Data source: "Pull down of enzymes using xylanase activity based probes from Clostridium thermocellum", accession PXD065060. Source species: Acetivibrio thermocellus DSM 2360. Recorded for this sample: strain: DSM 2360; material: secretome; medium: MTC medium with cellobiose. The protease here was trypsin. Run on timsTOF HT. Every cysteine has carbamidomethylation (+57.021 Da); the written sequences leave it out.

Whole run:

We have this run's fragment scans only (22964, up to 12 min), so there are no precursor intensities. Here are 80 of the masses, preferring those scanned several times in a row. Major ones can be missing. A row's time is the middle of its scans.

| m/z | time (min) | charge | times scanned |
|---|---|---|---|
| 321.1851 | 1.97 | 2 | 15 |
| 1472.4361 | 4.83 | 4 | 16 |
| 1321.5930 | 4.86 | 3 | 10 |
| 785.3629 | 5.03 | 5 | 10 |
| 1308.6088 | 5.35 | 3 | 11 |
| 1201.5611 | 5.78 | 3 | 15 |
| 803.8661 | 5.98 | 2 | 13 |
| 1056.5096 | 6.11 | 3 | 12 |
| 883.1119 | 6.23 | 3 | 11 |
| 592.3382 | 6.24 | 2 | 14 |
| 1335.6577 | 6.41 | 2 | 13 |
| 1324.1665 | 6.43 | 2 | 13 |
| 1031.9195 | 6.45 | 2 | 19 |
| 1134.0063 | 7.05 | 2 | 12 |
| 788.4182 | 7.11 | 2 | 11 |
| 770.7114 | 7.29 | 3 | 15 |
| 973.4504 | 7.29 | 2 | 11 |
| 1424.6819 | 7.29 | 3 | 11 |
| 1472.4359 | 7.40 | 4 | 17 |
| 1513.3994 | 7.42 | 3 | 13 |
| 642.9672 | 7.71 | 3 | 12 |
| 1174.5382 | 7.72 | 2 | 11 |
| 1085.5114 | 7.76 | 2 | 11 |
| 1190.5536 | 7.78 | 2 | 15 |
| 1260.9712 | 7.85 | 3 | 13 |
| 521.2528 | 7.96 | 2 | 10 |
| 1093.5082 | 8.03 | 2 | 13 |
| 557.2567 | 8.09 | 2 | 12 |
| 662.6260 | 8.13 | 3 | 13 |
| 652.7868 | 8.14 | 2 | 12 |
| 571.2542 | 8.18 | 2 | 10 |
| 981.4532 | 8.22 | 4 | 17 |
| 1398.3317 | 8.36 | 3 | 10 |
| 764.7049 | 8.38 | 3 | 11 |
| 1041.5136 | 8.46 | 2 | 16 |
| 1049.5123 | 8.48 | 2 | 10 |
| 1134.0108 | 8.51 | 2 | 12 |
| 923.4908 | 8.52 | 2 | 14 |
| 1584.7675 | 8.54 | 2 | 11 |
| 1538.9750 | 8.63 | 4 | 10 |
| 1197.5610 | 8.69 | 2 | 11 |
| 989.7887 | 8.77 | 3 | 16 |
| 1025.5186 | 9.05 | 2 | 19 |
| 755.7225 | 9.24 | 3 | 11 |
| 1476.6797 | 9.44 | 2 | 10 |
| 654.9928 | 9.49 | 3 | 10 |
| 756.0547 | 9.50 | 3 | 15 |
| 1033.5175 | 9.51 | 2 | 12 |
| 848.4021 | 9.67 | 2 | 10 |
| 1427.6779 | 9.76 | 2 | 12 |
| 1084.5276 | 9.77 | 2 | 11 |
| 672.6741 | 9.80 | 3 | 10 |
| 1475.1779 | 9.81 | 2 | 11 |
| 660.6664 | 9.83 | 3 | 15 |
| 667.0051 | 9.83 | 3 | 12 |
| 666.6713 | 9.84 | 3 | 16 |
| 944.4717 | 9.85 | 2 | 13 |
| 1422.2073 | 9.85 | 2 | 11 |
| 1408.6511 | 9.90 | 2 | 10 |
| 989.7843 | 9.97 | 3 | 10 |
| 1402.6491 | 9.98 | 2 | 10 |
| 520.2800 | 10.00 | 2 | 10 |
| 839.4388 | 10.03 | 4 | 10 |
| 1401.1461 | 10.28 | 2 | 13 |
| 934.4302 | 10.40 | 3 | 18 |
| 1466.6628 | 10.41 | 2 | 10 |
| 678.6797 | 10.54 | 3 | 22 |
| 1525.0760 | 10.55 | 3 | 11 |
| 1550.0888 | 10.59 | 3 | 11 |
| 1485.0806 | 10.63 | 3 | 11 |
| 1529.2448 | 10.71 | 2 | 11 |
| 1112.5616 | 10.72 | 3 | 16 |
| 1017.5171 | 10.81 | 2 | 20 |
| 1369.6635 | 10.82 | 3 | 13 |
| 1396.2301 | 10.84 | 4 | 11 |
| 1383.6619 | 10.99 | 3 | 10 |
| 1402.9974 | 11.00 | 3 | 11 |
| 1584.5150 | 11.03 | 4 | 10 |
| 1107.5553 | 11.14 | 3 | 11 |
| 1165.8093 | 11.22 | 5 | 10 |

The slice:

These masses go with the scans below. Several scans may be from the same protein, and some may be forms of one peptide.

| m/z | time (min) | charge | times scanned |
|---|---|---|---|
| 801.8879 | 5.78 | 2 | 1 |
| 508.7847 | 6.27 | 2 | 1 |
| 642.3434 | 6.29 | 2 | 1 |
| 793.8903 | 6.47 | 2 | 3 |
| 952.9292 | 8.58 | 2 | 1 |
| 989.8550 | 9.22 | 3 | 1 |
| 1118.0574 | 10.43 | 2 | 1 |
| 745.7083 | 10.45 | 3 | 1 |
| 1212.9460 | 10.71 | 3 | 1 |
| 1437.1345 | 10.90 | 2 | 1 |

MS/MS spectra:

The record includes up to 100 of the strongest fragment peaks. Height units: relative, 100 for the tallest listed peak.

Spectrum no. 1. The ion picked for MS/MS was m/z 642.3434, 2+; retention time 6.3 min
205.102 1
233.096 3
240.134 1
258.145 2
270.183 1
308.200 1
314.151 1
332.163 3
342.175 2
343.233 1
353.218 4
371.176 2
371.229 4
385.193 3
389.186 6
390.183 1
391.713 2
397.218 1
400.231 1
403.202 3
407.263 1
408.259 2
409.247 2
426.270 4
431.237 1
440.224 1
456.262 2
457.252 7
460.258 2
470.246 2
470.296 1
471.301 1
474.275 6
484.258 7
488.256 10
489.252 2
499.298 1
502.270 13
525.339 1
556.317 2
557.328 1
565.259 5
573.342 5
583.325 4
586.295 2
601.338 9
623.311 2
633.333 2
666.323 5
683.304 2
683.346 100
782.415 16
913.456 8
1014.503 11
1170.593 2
Assignments: 400.23 = y4 | 457.25 = y5 +G | 586.30 = y6 +E | 683.35 = y7 +P | 342.18 = y7++ | 782.42 = y8 +V | 391.71 = y8++ | 913.46 = y9 +M | 1014.50 = y10 +T | 1170.59 = y12 +GV | 270.18 = b3 +IGV | 371.23 = b4 +T | 502.27 = b5 +M | 601.34 = b6 +V | 440.22 = y5-NH3 | 666.32 = y7-NH3 | 353.22 = b4-H2O | 484.26 = b5-H2O | 583.33 = b6-H2O | 343.23 = a4 | 474.28 = a5 | 573.34 = a6 | 633.33 = prec-H2O++ | 205.10 = TM-CO internal | 233.10 = TM internal | 240.13 = GVT-H2O internal | 258.15 = GVT internal | 314.15 = VTM-H2O internal | 332.16 = VTM internal | 389.19 = GVTM internal
Putative peptide: IGVTMVPEGPAGR (0.99)
Protein: Extracellular solute-binding protein family 1 (Cthe_1020, A3DE73)

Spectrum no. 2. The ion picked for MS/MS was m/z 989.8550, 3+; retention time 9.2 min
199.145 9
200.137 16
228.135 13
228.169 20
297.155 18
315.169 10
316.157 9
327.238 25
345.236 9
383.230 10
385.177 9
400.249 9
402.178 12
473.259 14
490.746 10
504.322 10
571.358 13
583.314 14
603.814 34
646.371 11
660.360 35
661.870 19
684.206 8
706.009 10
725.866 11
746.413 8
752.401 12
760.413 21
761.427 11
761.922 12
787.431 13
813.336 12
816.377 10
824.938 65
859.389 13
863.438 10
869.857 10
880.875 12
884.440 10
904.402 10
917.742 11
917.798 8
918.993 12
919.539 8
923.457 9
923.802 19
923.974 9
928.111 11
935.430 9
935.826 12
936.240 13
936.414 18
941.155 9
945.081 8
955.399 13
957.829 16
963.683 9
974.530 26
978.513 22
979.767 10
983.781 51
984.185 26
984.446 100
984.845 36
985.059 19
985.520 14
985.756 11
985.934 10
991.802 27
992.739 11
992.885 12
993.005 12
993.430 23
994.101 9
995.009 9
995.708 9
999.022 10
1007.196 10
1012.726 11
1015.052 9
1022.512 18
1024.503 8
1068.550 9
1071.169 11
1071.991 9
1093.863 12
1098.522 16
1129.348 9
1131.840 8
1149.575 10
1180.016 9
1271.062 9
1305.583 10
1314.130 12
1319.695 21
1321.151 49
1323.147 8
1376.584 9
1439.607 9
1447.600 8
Assignments: no ion series assigned
Putative peptide: no peptide assigned

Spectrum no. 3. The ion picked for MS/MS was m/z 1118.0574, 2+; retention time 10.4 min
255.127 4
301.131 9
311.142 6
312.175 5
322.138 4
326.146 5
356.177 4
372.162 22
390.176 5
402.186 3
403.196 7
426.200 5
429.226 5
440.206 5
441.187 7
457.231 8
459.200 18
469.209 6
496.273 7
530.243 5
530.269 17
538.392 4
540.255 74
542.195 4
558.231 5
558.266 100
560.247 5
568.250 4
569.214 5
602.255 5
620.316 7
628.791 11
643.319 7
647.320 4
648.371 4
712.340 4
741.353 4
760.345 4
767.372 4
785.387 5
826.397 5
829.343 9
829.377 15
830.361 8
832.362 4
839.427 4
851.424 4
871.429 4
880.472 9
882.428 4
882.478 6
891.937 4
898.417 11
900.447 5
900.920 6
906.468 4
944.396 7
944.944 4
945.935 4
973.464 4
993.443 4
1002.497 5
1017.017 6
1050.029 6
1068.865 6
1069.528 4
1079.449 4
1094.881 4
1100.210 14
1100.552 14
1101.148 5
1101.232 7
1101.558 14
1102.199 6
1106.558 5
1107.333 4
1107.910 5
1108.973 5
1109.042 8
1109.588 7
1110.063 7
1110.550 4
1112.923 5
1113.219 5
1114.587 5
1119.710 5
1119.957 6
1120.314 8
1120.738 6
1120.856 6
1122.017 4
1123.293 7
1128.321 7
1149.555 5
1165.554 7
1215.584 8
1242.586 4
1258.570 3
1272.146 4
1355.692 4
Assignments: 620.32 = y6 | 880.47 = y8 +IF | 839.43 = y16++ | 301.13 = b2 +HY | 372.16 = b3 +A | 459.20 = b4 +S | 558.27 = b5 +V | 712.34 = b7 +PG | 898.42 = b8 +W | 628.79 = b12++ | 944.94 = b18++ | 441.19 = b4-H2O | 540.26 = b5-H2O | 530.27 = a5 | 1109.04 = prec-H2O++ | 322.14 = YAS internal
Putative peptide: HYASVPGWASAEVIFSEGLSK (0.99)
Protein: Extracellular solute-binding protein family 1 (Cthe_1020, A3DE73)

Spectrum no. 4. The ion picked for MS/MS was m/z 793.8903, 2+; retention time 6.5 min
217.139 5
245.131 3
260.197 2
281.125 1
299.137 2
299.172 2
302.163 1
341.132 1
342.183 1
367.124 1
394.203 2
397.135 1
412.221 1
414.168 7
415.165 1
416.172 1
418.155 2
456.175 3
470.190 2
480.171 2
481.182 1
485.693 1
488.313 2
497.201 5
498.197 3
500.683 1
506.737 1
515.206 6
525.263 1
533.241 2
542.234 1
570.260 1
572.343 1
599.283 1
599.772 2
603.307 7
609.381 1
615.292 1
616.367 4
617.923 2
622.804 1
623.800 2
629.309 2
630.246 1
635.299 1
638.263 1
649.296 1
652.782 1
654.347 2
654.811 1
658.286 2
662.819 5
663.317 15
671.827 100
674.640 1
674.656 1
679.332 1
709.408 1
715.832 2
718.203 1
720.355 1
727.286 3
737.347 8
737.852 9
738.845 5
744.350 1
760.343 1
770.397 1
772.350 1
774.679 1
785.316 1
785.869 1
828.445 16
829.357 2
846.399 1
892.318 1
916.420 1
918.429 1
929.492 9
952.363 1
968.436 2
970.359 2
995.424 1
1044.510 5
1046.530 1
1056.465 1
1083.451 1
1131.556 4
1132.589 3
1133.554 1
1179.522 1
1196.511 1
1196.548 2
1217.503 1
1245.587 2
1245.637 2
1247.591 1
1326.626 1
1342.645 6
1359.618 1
Assignments: 260.20 = y2 +LK | 488.31 = y4 +DL | 616.37 = y5 +Q | 828.45 = y7 +PD | 929.49 = y8 +T | 1044.51 = y9 +D | 1131.56 = y10 +S | 1245.59 = y11 +N | 1342.65 = y12 +P | 671.83 = y12++ | 737.35 = y13++ +M | 245.13 = b2 +IM | 342.18 = b3 +P | 658.29 = b6 +NSD | 662.82 = y12-H2O++ | 663.32 = y12-NH3++ | 217.14 = a2 | 281.13 = PNS-H2O internal | 299.14 = PNS internal | 418.16 = NSDT internal | 456.18 = PDQD internal | 515.21 = PNSDT internal | 737.85 = y13++ isotope
Putative peptide: IMPNSDTPDQDLLK (0.99)
Protein: Extracellular solute-binding protein family 1 (Cthe_1020, A3DE73)

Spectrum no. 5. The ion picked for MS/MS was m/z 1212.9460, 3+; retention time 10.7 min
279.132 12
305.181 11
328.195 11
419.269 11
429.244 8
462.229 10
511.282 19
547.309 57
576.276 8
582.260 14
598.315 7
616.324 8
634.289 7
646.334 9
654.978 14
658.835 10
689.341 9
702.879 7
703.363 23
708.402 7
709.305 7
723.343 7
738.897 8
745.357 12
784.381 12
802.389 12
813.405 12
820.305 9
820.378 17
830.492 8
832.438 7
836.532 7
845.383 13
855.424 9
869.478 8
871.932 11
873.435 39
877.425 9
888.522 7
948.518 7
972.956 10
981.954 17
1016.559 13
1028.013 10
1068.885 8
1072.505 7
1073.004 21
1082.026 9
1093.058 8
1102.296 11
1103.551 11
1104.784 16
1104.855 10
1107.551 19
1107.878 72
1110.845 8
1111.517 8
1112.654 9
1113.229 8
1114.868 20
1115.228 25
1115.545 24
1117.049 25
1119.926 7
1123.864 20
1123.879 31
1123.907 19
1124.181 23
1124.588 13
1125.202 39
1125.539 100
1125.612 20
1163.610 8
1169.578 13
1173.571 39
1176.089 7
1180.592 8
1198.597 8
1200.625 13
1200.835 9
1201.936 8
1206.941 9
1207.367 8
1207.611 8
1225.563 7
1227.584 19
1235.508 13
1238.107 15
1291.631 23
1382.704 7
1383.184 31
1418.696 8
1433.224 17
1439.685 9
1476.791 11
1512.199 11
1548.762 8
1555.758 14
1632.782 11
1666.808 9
Assignments: 305.18 = y3 +TGK | 547.31 = y5 +EL | 830.49 = y8 +ALV | 1016.56 = y10 +EG | 1163.61 = y11 +M[Oxidation] | 1291.63 = y13 +GA | 646.33 = y13++ | 702.88 = y14++ +I | 1169.58 = y23++ | 1382.70 = y27++ | 616.32 = b7 | 802.39 = b9 +GE | 873.44 = b10 +A | 1198.60 = b13 +PDI | 511.28 = b6-H2O | 598.32 = b7-H2O | 784.38 = b9-H2O | 855.42 = b10-H2O | 1180.59 = b13-H2O | 1206.94 = prec-H2O+++
Putative peptide: ITAAATSGEAPDITQVGSTW[Dioxidation]TAAIGAM[Oxidation]EGALVELTGK (0.35); or other (0.65)
Protein: Extracellular solute-binding protein family 1 (Cthe_1020, A3DE73), if the peptide is right

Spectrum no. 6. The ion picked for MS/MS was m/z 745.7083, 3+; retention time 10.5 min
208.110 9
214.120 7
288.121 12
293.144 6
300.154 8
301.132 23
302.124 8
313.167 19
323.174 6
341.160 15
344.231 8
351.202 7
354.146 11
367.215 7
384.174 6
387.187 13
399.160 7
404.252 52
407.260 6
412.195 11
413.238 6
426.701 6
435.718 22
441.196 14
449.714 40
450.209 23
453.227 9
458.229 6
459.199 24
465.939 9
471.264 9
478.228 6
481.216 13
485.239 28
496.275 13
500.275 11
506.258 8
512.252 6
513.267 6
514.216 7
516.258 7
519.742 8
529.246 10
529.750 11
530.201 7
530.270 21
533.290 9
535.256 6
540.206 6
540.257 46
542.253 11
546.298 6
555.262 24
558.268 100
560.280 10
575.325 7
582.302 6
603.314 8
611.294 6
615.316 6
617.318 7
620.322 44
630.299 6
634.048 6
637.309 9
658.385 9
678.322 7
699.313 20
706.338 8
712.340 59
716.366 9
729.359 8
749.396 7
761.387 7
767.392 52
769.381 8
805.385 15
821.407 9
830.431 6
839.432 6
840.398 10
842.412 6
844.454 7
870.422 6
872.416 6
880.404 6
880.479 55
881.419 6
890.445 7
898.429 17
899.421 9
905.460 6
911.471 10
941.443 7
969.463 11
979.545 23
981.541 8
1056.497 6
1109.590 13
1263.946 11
The same neutral mass as scan 3, at another charge and at about the same time. The peaks in common include that scan's b2, b4, b5, b7, b8, y6, y8 and y16++.
Assignments: 404.25 = y4 | 533.29 = y5 +E | 620.32 = y6 +S | 767.39 = y7 +F | 880.48 = y8 +I | 979.55 = y9 +V | 839.43 = y16++ | 301.13 = b2 +HY | 459.20 = b4 +AS | 558.27 = b5 +V | 712.34 = b7 +PG | 898.43 = b8 +W | 449.71 = b8++ | 969.46 = b9 +A | 485.24 = b9++ | 1056.50 = b10 +S | 678.32 = b13++ +AEV | 516.26 = y5-NH3 | 749.40 = y7-H2O | 830.43 = y16-H2O++ | 441.20 = b4-H2O | 540.26 = b5-H2O | 637.31 = b6-H2O | 880.40 = b8-H2O | 519.74 = b10-H2O++ | 555.26 = b11-H2O++ | 530.27 = a5 | 870.42 = a8 | 288.12 = SAE internal | 300.15 = AEV internal | 341.16 = PGW internal | 387.19 = SAEV internal | 413.24 = AEVI internal
Putative peptide: HYASVPGWASAEVIFSEGLSK (0.99)
Protein: Extracellular solute-binding protein family 1 (Cthe_1020, A3DE73)

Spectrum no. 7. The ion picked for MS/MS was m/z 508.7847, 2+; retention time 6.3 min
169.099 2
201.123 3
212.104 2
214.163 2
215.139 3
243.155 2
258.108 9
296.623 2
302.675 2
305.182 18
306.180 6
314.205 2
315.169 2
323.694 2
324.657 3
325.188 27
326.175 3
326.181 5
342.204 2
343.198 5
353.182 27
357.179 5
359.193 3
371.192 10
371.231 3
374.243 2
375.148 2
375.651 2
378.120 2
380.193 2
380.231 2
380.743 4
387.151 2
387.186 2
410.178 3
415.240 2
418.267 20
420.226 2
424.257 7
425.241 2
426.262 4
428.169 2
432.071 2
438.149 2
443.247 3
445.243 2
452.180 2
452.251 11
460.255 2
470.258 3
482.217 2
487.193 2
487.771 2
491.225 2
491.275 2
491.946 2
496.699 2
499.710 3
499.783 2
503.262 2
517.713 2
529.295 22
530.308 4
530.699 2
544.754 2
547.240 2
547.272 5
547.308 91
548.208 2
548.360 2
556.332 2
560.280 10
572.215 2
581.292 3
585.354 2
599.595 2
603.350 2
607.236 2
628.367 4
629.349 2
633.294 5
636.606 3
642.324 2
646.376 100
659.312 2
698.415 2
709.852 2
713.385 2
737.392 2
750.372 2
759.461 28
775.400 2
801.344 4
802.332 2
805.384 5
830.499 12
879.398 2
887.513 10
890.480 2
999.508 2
Assignments: 305.18 = y3 +TGK | 418.27 = y4 +L | 547.31 = y5 +E | 646.38 = y6 +V | 323.69 = y6++ | 759.46 = y7 +L | 380.23 = y7++ | 830.50 = y8 +A | 887.51 = y9 +G | 258.11 = b3 +EGA | 371.19 = b4 +L | 470.26 = b5 +V | 529.30 = y5-H2O | 628.37 = y6-H2O | 629.35 = y6-NH3 | 371.23 = y7-H2O++ | 353.18 = b4-H2O | 452.25 = b5-H2O | 581.29 = b6-H2O | 343.20 = a4 | 499.78 = prec-H2O++ | 215.14 = LT internal | 342.20 = LVE internal | 443.25 = VELT internal
Putative peptide: EGALVELTGK (0.99)
Protein: Extracellular solute-binding protein family 1 (Cthe_1020, A3DE73)

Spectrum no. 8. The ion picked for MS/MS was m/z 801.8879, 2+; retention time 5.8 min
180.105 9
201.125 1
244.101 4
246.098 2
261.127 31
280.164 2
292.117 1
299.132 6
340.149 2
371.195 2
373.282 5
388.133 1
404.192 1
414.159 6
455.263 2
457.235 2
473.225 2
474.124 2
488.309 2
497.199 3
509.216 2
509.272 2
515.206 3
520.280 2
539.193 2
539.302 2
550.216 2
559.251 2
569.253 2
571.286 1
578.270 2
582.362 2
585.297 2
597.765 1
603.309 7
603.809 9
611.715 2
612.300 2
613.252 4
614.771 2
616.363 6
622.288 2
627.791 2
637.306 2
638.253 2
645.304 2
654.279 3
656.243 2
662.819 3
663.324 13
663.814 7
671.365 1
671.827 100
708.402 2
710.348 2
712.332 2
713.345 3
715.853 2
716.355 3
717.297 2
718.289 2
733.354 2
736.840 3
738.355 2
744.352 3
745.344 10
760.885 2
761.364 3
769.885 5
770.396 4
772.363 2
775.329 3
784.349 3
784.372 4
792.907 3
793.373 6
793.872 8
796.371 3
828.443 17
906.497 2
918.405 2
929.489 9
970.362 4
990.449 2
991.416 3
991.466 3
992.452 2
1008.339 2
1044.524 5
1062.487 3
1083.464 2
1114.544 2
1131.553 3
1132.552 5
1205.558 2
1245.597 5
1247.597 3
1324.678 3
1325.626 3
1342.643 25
Against scan 4, this peptide measures about 16.00 Da heavier. Shared peaks include scan 4's y5, y7, y8, y9, y10, y11, y12 and y12++. Moved by the same mass, divided by the ion's charge: scan 4's b2 to 261.13, y13++ to 745.34.
Assignments: 373.28 = y3 +LLK | 488.31 = y4 +D | 616.36 = y5 +Q | 828.44 = y7 +PD | 929.49 = y8 +T | 1044.52 = y9 +D | 1131.55 = y10 +S | 1245.60 = y11 +N | 1342.64 = y12 +P | 671.83 = y12++ | 745.34 = y13++ +M[Oxidation] | 261.13 = b2 +IM[Oxidation] | 559.25 = b5 +PNS | 775.33 = b7 +DT | 1114.54 = y10-NH3 | 1325.63 = y12-NH3 | 662.82 = y12-H2O++ | 663.32 = y12-NH3++ | 713.35 = y13-CH4SO++ | 736.84 = y13-NH3++ | 769.89 = prec-CH4SO++ | 793.37 = prec-NH3++ | 414.16 = PNSD internal | 515.21 = PNSDT internal | 569.25 = PDQDL internal | 793.87 = prec-NH3++ isotope
Putative peptide: IM[Oxidation]PNSDTPDQDLLK (0.99)
Protein: Extracellular solute-binding protein family 1 (Cthe_1020, A3DE73)

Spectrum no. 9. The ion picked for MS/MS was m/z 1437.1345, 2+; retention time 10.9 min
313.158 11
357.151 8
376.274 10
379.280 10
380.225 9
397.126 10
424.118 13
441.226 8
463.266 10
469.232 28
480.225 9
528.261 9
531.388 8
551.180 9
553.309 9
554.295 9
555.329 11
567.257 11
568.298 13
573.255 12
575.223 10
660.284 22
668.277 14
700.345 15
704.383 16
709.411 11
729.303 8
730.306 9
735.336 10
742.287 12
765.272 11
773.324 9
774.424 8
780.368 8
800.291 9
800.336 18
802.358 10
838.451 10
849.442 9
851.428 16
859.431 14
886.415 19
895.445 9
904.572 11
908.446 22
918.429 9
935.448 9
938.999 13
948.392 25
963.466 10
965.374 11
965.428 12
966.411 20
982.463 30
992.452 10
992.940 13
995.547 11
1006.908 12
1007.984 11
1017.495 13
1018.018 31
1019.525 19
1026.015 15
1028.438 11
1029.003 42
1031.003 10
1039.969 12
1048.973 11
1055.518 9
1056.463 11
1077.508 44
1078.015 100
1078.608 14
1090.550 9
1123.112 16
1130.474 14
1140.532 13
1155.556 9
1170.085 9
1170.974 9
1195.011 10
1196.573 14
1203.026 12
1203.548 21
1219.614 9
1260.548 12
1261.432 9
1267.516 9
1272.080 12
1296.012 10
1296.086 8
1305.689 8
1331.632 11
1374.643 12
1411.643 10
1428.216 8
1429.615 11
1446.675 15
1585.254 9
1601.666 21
Assignments: 469.23 = y4 | 568.30 = y5 +V | 851.43 = y7 +PW | 908.45 = y8 +G | 1374.64 = y12 | 660.28 = b6 | 965.43 = b9 +SAF | 729.30 = b7-H2O | 800.34 = b8-H2O | 948.39 = b9-NH3
Putative peptide: NTSDIESAFGDGAYATAFM[Oxidation]GPWVISSY (0.90)
Protein: Extracellular solute-binding protein family 1 (Cthe_1020, A3DE73)

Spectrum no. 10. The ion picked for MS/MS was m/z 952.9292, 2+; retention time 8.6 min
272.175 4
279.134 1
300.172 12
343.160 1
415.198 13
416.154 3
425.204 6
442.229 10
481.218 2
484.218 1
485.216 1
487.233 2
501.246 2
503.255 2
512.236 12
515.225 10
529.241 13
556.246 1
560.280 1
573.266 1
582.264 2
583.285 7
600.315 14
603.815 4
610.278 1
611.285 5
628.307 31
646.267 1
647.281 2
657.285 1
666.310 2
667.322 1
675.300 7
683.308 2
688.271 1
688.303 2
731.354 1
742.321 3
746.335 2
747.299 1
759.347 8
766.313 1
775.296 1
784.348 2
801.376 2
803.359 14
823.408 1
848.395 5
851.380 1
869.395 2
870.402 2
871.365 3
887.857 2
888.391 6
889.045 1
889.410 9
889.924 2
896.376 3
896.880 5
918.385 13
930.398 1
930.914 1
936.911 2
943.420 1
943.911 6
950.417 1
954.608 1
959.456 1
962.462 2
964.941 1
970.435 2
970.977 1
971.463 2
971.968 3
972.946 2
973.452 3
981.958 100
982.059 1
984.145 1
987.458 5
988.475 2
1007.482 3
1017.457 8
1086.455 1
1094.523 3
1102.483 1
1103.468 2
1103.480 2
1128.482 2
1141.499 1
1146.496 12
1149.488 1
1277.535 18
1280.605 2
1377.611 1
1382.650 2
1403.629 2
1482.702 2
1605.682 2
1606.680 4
Assignments: 425.20 = y3 +YDK | 512.24 = y4 +S | 675.30 = y5 +Y | 746.34 = y6 +A | 803.36 = y7 +G | 918.39 = y8 +D | 1017.46 = y9 +V | 1146.50 = y10 +E | 1277.54 = y11 +M | 1605.68 = y14 +DNV | 896.38 = y15++ +W | 300.17 = b2 +IW | 415.20 = b3 +D | 529.24 = b4 +N | 628.31 = b5 +V | 759.35 = b6 +M | 888.39 = b7 +E | 987.46 = b8 +V | 1102.48 = b9 +D | 657.29 = y5-H2O | 1128.48 = y10-H2O | 611.29 = b5-NH3 | 742.32 = b6-NH3 | 871.37 = b7-NH3 | 970.44 = b8-NH3 | 1141.50 = b10-H2O | 272.18 = a2 | 501.25 = a4 | 600.32 = a5 | 731.35 = a6 | 943.91 = prec-H2O++ | 343.16 = VDGA internal | 416.15 = WDN internal | 515.23 = WDNV internal | 896.88 = y15++ isotope | 1606.68 = y14 isotope
Putative peptide: IWDNVMEVDGAYSYDK (0.99)
Protein: Extracellular solute-binding protein family 1 (Cthe_1020, A3DE73)

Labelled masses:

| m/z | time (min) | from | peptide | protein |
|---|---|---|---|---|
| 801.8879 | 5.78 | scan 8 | IM[Oxidation]PNSDTPDQDLLK | Extracellular solute-binding protein family 1 (A3DE73) |
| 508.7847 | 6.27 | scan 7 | EGALVELTGK | Extracellular solute-binding protein family 1 (A3DE73) |
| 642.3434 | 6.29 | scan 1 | IGVTMVPEGPAGR | Extracellular solute-binding protein family 1 (A3DE73) |
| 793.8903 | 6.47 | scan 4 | IMPNSDTPDQDLLK | Extracellular solute-binding protein family 1 (A3DE73) |
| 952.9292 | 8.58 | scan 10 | IWDNVMEVDGAYSYDK | Extracellular solute-binding protein family 1 (A3DE73) |
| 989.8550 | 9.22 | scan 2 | unknown | - |
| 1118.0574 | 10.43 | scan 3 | HYASVPGWASAEVIFSEGLSK | Extracellular solute-binding protein family 1 (A3DE73) |
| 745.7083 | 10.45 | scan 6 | HYASVPGWASAEVIFSEGLSK | Extracellular solute-binding protein family 1 (A3DE73) |
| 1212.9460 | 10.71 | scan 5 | ITAAATSGEAPDITQVGSTW[Dioxidation]TAAIGAM[Oxidation]EGALVELTGK (only a guess) | Extracellular solute-binding protein family 1 (A3DE73), if the peptide is right |
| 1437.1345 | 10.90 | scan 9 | NTSDIESAFGDGAYATAFM[Oxidation]GPWVISSY | Extracellular solute-binding protein family 1 (A3DE73) |

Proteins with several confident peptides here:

- Scans 1, 3, 4, 6, 7, 8, 9 and 10: 6 peptides of Extracellular solute-binding protein family 1 (Cthe_1020, A3DE73). These scans cover residues 56-69, 124-133, 275-301, 316-328 and 402-438 of its 459 residues. Scan 5 may belong here too.